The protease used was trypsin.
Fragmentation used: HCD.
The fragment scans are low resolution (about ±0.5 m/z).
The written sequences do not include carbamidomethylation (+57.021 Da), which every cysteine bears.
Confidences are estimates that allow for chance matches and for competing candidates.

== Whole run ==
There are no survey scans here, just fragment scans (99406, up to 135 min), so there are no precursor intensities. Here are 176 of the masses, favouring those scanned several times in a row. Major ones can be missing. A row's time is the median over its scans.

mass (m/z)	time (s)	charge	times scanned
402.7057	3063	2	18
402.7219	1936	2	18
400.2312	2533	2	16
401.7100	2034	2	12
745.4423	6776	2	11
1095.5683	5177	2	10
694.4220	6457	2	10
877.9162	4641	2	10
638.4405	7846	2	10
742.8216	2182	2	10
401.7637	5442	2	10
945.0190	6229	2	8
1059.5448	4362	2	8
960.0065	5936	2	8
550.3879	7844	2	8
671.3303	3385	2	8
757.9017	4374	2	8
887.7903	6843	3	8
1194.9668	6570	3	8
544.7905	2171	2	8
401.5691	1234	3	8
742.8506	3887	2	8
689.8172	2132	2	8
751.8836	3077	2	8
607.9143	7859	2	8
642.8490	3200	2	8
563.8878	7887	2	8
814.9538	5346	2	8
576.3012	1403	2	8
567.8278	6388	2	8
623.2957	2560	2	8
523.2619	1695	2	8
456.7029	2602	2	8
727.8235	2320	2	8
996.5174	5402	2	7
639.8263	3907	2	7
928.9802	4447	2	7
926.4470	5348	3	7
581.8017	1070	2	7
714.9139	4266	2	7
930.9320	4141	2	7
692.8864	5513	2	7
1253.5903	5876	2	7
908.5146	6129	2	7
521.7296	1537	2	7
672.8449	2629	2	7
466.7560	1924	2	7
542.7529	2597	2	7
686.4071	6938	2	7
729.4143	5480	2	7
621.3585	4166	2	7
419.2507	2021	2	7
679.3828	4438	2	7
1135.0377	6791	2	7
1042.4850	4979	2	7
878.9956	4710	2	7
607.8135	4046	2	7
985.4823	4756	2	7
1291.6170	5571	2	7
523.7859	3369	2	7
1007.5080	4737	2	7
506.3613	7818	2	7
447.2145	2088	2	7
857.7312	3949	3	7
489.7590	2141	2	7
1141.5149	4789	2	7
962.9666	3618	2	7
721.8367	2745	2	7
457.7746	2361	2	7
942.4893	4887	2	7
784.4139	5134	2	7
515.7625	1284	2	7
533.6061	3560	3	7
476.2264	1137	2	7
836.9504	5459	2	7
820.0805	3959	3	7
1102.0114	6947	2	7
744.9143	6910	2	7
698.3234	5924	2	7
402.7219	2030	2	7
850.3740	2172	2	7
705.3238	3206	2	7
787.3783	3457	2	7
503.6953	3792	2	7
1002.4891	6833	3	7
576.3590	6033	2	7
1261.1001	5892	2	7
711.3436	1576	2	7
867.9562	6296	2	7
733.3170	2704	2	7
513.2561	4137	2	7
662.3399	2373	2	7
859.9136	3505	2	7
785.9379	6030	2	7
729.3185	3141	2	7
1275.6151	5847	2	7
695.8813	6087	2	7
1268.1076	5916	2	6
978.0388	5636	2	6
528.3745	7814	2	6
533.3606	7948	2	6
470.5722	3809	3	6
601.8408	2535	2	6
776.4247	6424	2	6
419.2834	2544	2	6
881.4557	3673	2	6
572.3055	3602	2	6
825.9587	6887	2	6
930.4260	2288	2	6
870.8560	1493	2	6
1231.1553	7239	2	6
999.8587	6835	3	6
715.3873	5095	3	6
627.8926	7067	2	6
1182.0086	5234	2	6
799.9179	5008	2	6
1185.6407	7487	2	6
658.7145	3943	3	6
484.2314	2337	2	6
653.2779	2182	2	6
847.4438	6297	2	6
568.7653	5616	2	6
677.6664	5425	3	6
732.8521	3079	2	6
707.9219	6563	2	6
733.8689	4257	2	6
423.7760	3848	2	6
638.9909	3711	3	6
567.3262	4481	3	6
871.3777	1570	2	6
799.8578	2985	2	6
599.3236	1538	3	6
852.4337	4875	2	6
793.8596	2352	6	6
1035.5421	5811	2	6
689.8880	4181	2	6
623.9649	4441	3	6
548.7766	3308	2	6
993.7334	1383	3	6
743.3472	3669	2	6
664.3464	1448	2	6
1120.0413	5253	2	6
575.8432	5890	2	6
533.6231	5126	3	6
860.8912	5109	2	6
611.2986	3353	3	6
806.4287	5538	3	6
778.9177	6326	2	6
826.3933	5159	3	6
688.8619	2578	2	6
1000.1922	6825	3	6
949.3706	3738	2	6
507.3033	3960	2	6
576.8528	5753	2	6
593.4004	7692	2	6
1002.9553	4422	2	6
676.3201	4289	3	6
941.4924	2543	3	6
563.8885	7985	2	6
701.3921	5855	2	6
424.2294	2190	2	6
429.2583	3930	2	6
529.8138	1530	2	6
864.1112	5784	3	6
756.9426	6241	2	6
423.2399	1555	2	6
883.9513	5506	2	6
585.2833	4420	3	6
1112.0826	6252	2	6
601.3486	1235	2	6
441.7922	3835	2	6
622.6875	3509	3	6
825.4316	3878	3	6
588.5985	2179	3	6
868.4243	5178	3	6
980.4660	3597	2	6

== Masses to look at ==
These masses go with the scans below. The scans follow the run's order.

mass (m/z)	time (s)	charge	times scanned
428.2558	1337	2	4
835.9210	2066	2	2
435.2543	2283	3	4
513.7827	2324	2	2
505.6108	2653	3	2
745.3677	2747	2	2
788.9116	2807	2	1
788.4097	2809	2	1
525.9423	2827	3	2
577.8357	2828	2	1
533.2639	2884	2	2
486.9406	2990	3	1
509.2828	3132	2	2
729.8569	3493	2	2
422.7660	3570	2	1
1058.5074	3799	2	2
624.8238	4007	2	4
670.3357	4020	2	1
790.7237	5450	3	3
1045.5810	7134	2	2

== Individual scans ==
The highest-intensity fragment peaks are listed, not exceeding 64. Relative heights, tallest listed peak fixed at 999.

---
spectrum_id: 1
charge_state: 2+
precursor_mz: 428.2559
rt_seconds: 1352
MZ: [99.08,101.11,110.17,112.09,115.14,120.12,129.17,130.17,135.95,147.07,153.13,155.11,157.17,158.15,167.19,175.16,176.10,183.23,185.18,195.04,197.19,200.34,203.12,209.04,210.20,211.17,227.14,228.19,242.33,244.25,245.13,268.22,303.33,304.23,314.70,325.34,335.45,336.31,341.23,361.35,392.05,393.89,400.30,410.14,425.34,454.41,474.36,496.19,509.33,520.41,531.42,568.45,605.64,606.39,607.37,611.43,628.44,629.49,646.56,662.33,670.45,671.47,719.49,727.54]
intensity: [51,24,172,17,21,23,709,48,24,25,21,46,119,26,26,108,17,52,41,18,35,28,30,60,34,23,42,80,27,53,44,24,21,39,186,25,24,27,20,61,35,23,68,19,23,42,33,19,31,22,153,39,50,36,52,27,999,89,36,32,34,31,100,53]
Ions assigned: 101.11 a_1, 157.17 y_1-H2O, 175.16 y_1, 200.34 a_2, 228.19 b_2, 304.23 y_2, 314.70 y_6^2+, 325.34 b_3, 361.35 y_3, 474.36 y_4, 531.42 y_5, 611.43 y_6-NH3, 628.44 y_6, 629.49 y_6 13C, 727.54 y_7
What it could be:
  KVPGIGER, 99%

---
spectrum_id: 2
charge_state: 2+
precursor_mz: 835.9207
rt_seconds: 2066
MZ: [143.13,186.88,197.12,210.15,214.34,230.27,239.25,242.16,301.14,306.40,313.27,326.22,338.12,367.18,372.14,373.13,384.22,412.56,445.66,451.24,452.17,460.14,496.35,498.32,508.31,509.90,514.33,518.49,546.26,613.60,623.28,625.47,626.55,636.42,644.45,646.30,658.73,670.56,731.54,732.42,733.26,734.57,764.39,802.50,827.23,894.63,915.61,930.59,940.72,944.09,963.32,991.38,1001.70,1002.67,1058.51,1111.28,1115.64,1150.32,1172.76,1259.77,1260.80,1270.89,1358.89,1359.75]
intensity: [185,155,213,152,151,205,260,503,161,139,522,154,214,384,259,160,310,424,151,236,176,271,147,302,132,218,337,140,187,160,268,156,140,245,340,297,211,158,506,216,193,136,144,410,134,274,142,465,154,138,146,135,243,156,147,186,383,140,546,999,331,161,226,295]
Ions assigned: 143.13 b_2, 214.34 a_3, 242.16 b_3, 313.27 b_4, 412.56 b_5, 613.60 b_8, 644.45 y_6, 670.56 b_9, 731.54 y_7, 732.42 y_7 13C, 802.50 y_8, 827.23 parent-H2O^2+, 930.59 y_10, 940.72 b_13, 1001.70 y_11, 1002.67 y_11 13C, 1058.51 y_12, 1115.64 y_13, 1172.76 y_14, 1259.77 y_15, 1260.80 y_15 13C, 1358.89 y_16
What it could be:
  AAVAVSGGGAGAASPAAEEK, 99%

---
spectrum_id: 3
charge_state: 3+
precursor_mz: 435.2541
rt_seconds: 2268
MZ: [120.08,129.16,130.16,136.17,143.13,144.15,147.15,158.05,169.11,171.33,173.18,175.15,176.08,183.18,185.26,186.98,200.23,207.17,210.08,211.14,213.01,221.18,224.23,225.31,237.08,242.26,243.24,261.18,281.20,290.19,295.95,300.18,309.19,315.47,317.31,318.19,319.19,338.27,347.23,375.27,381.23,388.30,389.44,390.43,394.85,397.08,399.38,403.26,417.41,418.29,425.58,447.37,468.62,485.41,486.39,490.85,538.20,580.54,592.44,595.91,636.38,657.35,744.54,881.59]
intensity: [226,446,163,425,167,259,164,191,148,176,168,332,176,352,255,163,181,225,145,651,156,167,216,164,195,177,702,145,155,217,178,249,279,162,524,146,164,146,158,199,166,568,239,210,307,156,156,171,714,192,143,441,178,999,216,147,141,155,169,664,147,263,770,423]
Ions assigned: 175.15 y_1, 183.18 a_2, 211.14 b_2, 243.24 y_5^2+, 315.47 b_6-H2O^2+, 317.31 y_3, 388.30 y_4, 485.41 y_5, 486.39 y_5 13C, 490.85 y_10^2+, 595.91 y_12^2+, 657.35 y_7, 744.54 y_8, 881.59 y_9
What it could be:
  LPLVHSTAPAAAR, 99%

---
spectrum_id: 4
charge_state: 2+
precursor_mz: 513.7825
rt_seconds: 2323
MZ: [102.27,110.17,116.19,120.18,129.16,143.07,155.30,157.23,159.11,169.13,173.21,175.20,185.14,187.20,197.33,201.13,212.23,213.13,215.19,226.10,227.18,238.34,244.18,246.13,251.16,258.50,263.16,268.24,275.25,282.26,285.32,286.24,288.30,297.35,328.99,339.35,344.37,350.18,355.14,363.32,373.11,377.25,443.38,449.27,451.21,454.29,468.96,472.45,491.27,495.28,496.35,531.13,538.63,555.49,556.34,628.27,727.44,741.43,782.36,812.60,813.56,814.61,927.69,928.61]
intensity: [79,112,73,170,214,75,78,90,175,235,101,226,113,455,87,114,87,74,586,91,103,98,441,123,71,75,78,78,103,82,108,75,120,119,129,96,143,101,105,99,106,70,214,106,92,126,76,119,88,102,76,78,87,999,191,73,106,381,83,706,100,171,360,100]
Ions assigned: 157.23 y_1-H2O, 175.20 y_1, 187.20 a_2, 215.19 b_2, 268.24 b_3-H2O, 286.24 b_3, 288.30 y_2, 454.29 b_5-H2O, 472.45 b_5, 555.49 y_5, 556.34 y_5 13C, 741.43 y_7, 812.60 y_8, 813.56 y_8 13C, 927.69 y_9, 928.61 y_9 13C
What it could be:
  VDAGEPAVIR, 99%

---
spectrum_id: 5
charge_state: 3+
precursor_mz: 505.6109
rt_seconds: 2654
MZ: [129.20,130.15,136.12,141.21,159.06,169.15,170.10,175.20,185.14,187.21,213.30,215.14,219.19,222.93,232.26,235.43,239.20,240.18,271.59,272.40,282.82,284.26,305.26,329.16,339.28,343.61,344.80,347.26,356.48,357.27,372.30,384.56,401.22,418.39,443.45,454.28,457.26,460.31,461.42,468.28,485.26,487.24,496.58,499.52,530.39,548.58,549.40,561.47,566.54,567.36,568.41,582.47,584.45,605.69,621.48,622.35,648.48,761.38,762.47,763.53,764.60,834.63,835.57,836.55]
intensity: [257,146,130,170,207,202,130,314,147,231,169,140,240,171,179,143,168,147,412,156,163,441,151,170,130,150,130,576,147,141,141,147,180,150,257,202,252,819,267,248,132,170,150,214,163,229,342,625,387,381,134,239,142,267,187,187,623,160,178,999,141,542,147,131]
Ions assigned: 129.20 b_2^2+, 175.20 y_1, 347.26 y_3, 460.31 y_4, 461.42 y_4 13C, 561.47 y_5, 584.45 b_5, 648.48 y_6, 763.53 y_7, 764.60 y_7 13C, 834.63 y_8, 835.57 y_8 13C
What it could be:
  QKIDVPADSTITAR, 99%

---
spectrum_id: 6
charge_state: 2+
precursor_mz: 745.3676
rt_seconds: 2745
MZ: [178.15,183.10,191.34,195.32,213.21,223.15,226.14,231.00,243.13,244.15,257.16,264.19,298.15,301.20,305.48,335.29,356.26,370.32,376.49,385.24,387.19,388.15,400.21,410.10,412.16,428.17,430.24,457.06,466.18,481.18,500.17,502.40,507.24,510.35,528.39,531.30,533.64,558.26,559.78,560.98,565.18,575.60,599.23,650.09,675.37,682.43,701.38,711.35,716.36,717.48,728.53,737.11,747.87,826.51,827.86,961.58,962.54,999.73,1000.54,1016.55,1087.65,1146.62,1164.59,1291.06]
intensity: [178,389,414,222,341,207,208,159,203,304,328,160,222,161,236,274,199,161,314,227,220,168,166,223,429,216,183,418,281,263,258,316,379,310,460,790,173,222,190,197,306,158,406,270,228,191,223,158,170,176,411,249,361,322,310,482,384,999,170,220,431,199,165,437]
Ions assigned: 183.10 b_2-NH3, 257.16 b_3, 305.48 y_3, 387.19 b_4-NH3, 531.30 y_5, 675.37 b_7, 716.36 y_7, 999.73 y_10, 1000.54 y_10 13C
What it could be:
  AQGFSPSVNAPETGK, 99%

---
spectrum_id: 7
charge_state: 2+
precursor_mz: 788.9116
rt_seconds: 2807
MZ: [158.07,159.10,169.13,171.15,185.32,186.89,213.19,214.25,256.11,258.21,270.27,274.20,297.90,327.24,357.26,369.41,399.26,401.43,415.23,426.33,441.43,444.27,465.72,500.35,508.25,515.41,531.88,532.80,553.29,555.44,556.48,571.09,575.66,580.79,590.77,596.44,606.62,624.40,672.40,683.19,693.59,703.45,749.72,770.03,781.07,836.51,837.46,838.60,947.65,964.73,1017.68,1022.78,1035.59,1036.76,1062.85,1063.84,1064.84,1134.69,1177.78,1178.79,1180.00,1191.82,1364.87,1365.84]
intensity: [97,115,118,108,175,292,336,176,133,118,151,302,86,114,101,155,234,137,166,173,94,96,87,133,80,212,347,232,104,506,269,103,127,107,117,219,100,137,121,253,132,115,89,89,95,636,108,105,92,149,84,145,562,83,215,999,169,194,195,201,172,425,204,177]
Ions assigned: 185.32 a_2, 213.19 b_2, 270.27 b_3, 399.26 b_4, 531.88 y_10^2+, 555.44 y_5, 836.51 y_8, 837.46 y_8 13C, 1177.78 y_11
What it could be:
  VLGEDPESGHPVLAR picked at isotope +1, 99%

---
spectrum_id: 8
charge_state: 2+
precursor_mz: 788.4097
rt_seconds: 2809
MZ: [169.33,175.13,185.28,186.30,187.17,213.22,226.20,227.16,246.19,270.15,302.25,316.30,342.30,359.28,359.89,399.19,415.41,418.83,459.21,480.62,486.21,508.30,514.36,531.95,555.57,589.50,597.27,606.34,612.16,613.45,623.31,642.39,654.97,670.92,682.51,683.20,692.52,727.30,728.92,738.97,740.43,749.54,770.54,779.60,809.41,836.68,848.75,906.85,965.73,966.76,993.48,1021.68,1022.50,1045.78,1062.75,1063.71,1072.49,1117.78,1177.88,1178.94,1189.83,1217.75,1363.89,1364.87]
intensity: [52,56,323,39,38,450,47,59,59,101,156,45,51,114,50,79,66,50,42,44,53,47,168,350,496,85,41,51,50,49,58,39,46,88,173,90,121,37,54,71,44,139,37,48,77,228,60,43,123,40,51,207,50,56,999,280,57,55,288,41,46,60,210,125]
Ions assigned: 175.13 y_1, 185.28 a_2, 213.22 b_2, 246.19 y_2, 270.15 b_3, 342.30 y_3-NH3, 359.28 y_3, 399.19 b_4, 418.83 y_8^2+, 514.36 b_5, 531.95 y_10^2+, 555.57 y_5, 589.50 y_11^2+, 682.51 y_13^2+, 692.52 y_6, 738.97 y_14^2+, 740.43 b_7, 749.54 y_7, 779.60 parent-H2O^2+, 809.41 b_8-H2O, 836.68 y_8, 965.73 y_9, 966.76 y_9 13C, 1021.68 b_10, 1022.50 b_10 13C, 1045.78 y_10-NH3, 1062.75 y_10, 1063.71 y_10 13C, 1177.88 y_11, 1178.94 y_11 13C, 1217.75 b_12, 1363.89 y_13, 1364.87 y_13 13C
What it could be:
  VLGEDPESGHPVLAR, 99%

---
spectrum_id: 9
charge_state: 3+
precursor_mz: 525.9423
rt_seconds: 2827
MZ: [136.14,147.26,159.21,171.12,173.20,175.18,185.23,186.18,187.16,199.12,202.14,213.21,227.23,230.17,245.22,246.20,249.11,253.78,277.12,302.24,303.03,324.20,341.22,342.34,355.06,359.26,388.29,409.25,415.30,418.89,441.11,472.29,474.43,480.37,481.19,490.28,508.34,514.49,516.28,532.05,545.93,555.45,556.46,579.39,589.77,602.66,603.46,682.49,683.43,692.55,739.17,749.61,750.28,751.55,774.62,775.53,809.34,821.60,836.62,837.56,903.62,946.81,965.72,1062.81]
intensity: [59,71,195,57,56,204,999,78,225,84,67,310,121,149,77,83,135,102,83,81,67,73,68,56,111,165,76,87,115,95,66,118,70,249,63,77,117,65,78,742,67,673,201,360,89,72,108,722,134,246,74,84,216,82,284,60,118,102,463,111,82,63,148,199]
Same neutral mass as scan 8, at another charge and at about the same time. Recurring here: scan 8's y_8, y_8^2+, y_9, y_10, y_10^2+, y_11^2+, y_13^2+ and y_14^2+.
Ions assigned: 175.18 y_1, 185.23 a_2, 213.21 b_2, 246.20 y_2, 355.06 y_10^3+, 359.26 y_3, 418.89 y_8^2+, 474.43 y_9-H2O^2+, 514.49 b_5, 532.05 y_10^2+, 555.45 y_5, 556.46 y_5 13C, 589.77 y_11^2+, 682.49 y_13^2+, 692.55 y_6, 739.17 y_14^2+, 749.61 y_7, 836.62 y_8, 837.56 y_8 13C, 965.72 y_9, 1062.81 y_10
What it could be:
  VLGEDPESGHPVLAR, 99%

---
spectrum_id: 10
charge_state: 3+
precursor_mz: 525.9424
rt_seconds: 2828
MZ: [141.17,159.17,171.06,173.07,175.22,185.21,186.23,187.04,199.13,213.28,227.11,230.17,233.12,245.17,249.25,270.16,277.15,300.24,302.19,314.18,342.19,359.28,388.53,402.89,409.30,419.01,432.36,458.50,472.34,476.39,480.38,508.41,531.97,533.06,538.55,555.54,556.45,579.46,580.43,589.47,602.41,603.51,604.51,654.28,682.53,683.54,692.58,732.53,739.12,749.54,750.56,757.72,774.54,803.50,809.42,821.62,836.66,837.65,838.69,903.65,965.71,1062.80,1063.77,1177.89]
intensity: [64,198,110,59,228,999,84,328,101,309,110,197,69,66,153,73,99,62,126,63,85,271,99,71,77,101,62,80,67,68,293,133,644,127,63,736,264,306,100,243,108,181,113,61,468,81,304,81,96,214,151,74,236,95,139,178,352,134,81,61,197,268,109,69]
Same precursor as scan 9 and at about the same time. Shared peaks include scan 9's y_8, y_8^2+, y_9, y_10, y_10^2+, y_11^2+, y_13^2+ and y_14^2+.
Ions assigned: 175.22 y_1, 185.21 a_2, 213.28 b_2, 359.28 y_3, 419.01 y_8^2+, 458.50 y_4, 531.97 y_10^2+, 538.55 y_5-NH3, 555.54 y_5, 556.45 y_5 13C, 589.47 y_11^2+, 654.28 y_12^2+, 682.53 y_13^2+, 692.58 y_6, 732.53 y_7-NH3, 739.12 y_14^2+, 749.54 y_7, 836.66 y_8, 837.65 y_8 13C, 965.71 y_9, 1062.80 y_10, 1063.77 y_10 13C, 1177.89 y_11
What it could be:
  VLGEDPESGHPVLAR, 99%

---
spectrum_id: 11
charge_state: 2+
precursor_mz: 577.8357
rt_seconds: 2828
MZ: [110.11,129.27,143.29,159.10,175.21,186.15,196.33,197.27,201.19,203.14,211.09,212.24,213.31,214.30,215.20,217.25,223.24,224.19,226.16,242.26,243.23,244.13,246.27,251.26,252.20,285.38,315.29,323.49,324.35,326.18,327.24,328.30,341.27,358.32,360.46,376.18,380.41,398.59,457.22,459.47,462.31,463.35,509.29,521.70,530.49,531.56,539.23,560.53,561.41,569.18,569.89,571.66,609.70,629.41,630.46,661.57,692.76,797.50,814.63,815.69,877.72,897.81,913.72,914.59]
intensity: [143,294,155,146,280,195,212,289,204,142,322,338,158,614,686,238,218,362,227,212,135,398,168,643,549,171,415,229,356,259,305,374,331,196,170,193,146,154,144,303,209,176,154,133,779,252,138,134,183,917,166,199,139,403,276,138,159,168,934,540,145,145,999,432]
Ions assigned: 175.21 y_1, 214.30 a_2, 242.26 b_2, 315.29 y_6^2+, 324.35 b_3-NH3, 341.27 b_3, 380.41 b_4-H2O, 459.47 y_4, 530.49 y_5, 531.56 y_5 13C, 569.18 parent-H2O^2+, 629.41 y_6, 814.63 y_8, 815.69 y_8 13C, 913.72 y_9, 914.59 y_9 13C
What it could be:
  QLVGQVAANVR, 99%

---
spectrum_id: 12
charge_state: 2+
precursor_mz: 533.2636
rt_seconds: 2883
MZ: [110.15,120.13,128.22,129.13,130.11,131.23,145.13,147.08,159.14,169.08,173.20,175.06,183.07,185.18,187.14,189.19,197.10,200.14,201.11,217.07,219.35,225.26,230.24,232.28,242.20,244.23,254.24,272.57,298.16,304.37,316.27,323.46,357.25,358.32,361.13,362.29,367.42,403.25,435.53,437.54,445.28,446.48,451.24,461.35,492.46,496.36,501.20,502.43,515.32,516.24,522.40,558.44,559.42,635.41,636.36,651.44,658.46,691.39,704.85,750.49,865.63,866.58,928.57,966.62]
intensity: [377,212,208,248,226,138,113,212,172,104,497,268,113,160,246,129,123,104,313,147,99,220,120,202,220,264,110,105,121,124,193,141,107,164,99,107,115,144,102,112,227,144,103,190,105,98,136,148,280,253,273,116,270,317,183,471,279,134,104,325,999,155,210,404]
Ions assigned: 120.13 immonium F, 173.20 a_2, 175.06 y_1, 201.11 b_2, 298.16 b_3-H2O, 304.37 y_2, 316.27 b_3, 451.24 y_3, 522.40 y_4, 651.44 y_5, 750.49 y_6, 865.63 y_7, 866.58 y_7 13C, 966.62 y_8
What it could be:
  VTDVEAFER, 99%

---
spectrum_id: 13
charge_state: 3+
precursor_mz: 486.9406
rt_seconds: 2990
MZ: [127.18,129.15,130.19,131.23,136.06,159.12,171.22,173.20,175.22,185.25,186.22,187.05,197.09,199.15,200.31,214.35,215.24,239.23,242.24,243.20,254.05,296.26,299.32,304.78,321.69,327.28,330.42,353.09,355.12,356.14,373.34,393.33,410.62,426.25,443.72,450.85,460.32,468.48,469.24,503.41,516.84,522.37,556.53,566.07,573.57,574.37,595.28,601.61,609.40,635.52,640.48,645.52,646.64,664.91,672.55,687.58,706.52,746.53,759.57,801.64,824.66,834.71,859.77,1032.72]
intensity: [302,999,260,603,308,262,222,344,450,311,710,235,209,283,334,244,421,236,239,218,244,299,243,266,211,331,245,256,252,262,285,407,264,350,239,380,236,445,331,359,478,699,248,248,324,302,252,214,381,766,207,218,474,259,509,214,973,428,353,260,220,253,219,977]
Ions assigned: 175.22 y_1, 214.35 b_4^2+ or a_2, 242.24 b_2, 299.32 b_3, 393.33 y_3, 468.48 y_8^2+, 516.84 y_9^2+, 522.37 y_4, 609.40 y_11^2+, 635.52 y_5, 706.52 y_6, 824.66 b_8, 1032.72 y_9
What it could be:
  LQGKPTQAIEAFR, 99%

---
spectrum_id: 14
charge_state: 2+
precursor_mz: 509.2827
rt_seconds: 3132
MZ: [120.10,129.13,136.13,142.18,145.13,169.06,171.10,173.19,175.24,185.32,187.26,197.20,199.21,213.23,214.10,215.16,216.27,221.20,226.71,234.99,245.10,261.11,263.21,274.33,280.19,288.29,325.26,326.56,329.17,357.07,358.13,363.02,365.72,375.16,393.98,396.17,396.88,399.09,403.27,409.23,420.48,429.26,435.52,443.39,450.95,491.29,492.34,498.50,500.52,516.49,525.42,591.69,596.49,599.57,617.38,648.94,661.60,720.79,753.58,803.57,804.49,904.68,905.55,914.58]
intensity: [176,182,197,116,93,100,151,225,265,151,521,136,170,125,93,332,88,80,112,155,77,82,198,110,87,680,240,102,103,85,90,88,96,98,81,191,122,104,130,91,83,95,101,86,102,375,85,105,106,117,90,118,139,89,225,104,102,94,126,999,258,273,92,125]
Ions assigned: 175.24 y_1, 187.26 a_2, 197.20 b_2-H2O, 215.16 b_2, 288.29 y_2, 403.27 y_3, 500.52 parent-H2O^2+, 516.49 y_4, 617.38 y_5, 803.57 y_7, 804.49 y_7 13C, 904.68 y_8, 905.55 y_8 13C
What it could be:
  LTGETLDLR, 99%

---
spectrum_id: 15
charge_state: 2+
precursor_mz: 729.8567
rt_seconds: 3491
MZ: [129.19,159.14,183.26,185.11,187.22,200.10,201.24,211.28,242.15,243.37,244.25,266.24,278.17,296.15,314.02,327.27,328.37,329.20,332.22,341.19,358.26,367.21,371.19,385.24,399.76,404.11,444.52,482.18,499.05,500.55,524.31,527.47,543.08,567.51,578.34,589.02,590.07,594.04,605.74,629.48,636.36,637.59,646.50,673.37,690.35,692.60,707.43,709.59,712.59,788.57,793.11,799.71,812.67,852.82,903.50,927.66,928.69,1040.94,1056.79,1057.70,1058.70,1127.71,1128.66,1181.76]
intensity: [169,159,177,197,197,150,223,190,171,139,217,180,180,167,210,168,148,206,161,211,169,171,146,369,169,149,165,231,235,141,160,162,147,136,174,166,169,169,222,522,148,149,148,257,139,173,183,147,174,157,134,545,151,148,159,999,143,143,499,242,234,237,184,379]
Ions assigned: 332.22 b_3, 385.24 b_4-H2O, 629.48 y_5, 799.71 y_7, 812.67 b_9-H2O, 927.66 y_9, 928.69 y_9 13C, 1056.79 y_10, 1057.70 y_10 13C, 1127.71 y_11, 1128.66 y_11 13C
What it could be:
  ETTAEGAGLPELDR, 90%

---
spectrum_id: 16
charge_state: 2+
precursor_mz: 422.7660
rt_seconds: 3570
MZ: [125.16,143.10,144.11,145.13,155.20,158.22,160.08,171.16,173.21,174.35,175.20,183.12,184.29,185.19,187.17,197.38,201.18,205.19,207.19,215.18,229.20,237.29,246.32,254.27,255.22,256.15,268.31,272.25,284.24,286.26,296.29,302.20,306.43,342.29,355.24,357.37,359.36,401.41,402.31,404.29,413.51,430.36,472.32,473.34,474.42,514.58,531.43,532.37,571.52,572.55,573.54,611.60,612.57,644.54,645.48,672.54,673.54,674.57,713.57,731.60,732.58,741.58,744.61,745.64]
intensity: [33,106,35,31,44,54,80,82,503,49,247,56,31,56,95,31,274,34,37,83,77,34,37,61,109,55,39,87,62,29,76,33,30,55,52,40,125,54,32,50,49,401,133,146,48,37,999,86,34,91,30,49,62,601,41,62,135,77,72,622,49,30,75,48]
Ions assigned: 158.22 y_1-NH3, 173.21 a_2, 175.20 y_1, 183.12 b_2-H2O, 201.18 b_2, 229.20 y_2-NH3, 246.32 y_2, 286.26 a_3, 296.29 b_3-H2O, 342.29 y_3-NH3, 359.36 y_3, 430.36 y_4, 531.43 y_5, 532.37 y_5 13C, 571.52 a_6, 644.54 y_6, 645.48 y_6 13C, 713.57 y_7-H2O, 731.60 y_7, 732.58 y_7 13C
What it could be:
  LSITALAR, 99%

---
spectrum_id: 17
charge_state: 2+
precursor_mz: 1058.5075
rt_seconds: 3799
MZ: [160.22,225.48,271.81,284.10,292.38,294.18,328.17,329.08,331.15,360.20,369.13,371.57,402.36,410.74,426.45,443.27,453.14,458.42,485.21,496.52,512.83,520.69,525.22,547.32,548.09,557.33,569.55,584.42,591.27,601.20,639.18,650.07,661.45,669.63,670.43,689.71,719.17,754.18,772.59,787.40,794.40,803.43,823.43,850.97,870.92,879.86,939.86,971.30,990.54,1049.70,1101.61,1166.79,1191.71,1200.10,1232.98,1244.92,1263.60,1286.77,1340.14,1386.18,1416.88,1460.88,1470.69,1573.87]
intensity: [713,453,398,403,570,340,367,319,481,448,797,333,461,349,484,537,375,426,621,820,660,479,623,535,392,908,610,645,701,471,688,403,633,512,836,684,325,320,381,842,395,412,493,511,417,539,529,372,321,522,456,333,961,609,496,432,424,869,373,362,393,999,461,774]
Ions assigned: 803.43 y_6, 1049.70 parent-H2O^2+, 1460.88 y_13 or b_15, 1573.87 y_14
What it could be:
  LSAGDVIIDGGNSNFHDTQR, 90%

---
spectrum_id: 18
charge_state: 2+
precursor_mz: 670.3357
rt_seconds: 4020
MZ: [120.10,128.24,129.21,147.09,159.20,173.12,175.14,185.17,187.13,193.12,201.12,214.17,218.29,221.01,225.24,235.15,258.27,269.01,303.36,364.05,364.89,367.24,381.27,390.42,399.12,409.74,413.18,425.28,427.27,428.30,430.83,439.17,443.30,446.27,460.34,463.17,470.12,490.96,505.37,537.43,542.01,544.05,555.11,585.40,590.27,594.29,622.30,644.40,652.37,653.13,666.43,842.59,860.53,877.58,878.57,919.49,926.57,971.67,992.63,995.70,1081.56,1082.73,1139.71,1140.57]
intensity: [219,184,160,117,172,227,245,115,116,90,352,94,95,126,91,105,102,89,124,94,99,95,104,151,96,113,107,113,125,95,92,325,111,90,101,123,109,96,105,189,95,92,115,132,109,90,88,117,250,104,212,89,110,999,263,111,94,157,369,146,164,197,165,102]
Ions assigned: 120.10 immonium F, 173.12 a_2, 175.14 y_1, 201.12 b_2, 425.28 y_3, 439.17 y_7^2+, 463.17 b_4, 666.43 y_5, 860.53 y_7-NH3, 877.58 y_7, 878.57 y_7 13C, 992.63 y_8, 1139.71 y_9, 1140.57 y_9 13C
What it could be:
  VTFDPNQISYR, 99%

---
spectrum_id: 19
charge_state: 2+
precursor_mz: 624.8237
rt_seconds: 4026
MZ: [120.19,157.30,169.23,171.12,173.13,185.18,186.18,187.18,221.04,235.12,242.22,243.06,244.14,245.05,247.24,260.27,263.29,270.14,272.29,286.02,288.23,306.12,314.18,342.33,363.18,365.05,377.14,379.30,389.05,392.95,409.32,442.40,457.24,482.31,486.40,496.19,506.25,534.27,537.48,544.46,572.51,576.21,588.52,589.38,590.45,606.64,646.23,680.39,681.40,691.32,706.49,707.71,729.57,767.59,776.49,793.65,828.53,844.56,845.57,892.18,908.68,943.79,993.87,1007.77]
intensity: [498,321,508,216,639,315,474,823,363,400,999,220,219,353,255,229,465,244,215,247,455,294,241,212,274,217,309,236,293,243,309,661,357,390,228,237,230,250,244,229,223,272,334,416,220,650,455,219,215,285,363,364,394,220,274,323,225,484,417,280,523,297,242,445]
Ions assigned: 120.19 immonium F, 242.22 b_3, 288.23 y_2, 589.38 y_5, 793.65 y_7, 908.68 y_8
What it could be:
  AGLVDGM[+15.9949]PGFIR, 75%

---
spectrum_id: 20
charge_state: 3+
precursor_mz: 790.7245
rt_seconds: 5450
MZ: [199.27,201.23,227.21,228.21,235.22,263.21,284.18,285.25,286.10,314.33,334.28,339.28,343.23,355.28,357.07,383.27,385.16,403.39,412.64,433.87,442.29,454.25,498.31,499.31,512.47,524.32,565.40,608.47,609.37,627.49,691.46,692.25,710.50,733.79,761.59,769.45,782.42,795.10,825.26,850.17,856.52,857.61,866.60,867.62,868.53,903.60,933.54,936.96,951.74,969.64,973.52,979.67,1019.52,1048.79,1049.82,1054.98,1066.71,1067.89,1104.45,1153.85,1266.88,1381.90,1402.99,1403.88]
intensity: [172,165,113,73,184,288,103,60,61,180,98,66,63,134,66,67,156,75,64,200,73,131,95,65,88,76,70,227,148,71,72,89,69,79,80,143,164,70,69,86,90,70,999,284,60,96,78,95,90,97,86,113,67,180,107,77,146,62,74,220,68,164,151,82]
Ions assigned: 235.22 a_2, 263.21 b_2, 334.28 b_3, 403.39 b_4-H2O, 433.87 y_8^2+, 512.47 y_4, 565.40 b_6, 691.46 y_13^2+, 761.59 b_8, 769.45 y_7, 856.52 b_18-H2O^2+, 866.60 y_8, 867.62 y_8 13C, 903.60 y_17^2+, 979.67 y_9, 1066.71 y_10, 1067.89 y_10 13C, 1153.85 y_11, 1266.88 y_12, 1381.90 y_13
What it could be:
  FDASSGPVDIDLSSLPGAEHISR, 99%

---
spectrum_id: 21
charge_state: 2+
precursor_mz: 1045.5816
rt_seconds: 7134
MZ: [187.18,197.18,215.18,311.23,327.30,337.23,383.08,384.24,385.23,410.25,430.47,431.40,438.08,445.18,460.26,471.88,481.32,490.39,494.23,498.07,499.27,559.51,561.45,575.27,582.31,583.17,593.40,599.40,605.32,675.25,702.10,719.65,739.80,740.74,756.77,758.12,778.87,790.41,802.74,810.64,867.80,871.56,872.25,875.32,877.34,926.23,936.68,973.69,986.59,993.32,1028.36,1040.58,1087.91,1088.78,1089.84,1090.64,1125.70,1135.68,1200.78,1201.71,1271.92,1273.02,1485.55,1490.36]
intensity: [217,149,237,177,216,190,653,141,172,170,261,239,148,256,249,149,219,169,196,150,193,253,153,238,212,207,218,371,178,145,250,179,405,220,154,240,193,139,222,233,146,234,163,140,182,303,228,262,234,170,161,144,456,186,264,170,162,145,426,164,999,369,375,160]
Ions assigned: 187.18 a_2, 197.18 b_2-H2O, 215.18 b_2, 430.47 y_4, 739.80 y_7, 740.74 y_7 13C, 810.64 y_8, 973.69 y_9, 1087.91 y_10, 1088.78 y_10 13C, 1200.78 y_11, 1201.71 y_11 13C, 1271.92 y_12, 1273.02 y_12 13C
What it could be:
  TLEDFGGVALNYAPVIGLIK, 90%

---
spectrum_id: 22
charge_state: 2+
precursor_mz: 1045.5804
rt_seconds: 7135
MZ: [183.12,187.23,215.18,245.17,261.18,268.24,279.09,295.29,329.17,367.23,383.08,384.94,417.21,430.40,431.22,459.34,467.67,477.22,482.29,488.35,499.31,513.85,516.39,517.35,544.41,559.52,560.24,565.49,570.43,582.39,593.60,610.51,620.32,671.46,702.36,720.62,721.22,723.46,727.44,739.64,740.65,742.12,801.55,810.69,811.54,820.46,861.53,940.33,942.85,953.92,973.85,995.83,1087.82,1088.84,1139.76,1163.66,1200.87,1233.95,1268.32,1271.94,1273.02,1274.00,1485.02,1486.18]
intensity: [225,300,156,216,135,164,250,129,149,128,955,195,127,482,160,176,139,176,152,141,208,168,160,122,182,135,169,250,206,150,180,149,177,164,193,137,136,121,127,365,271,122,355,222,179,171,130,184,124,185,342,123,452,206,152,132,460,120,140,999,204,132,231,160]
Same precursor as scan 21 and at about the same time. Shared peaks include that scan's b_2, y_4, y_7, y_8, y_9, y_10, y_11 and y_12.
Ions assigned: 187.23 a_2, 215.18 b_2, 430.40 y_4, 431.22 y_4 13C, 459.34 b_4, 544.41 y_10^2+, 702.36 b_7-H2O, 739.64 y_7, 801.55 b_8-H2O, 810.69 y_8, 973.85 y_9, 1087.82 y_10, 1088.84 y_10 13C, 1200.87 y_11, 1271.94 y_12, 1273.02 y_12 13C, 1485.02 y_15, 1486.18 y_15 13C
What it could be:
  TLEDFGGVALNYAPVIGLIK, 99%

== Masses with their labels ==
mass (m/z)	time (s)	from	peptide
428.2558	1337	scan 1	KVPGIGER
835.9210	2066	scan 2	AAVAVSGGGAGAASPAAEEK
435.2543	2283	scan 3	LPLVHSTAPAAAR
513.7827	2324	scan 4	VDAGEPAVIR
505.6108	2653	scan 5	QKIDVPADSTITAR
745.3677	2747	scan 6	AQGFSPSVNAPETGK
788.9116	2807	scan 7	VLGEDPESGHPVLAR picked at isotope +1
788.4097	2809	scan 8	VLGEDPESGHPVLAR
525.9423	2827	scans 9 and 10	VLGEDPESGHPVLAR
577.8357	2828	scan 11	QLVGQVAANVR
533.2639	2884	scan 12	VTDVEAFER
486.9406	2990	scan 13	LQGKPTQAIEAFR
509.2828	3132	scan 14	LTGETLDLR
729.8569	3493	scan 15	ETTAEGAGLPELDR
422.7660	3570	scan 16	LSITALAR
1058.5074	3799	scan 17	LSAGDVIIDGGNSNFHDTQR
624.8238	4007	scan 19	AGLVDGM[+15.9949]PGFIR (uncertain)
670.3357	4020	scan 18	VTFDPNQISYR
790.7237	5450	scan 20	FDASSGPVDIDLSSLPGAEHISR
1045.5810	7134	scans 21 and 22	TLEDFGGVALNYAPVIGLIK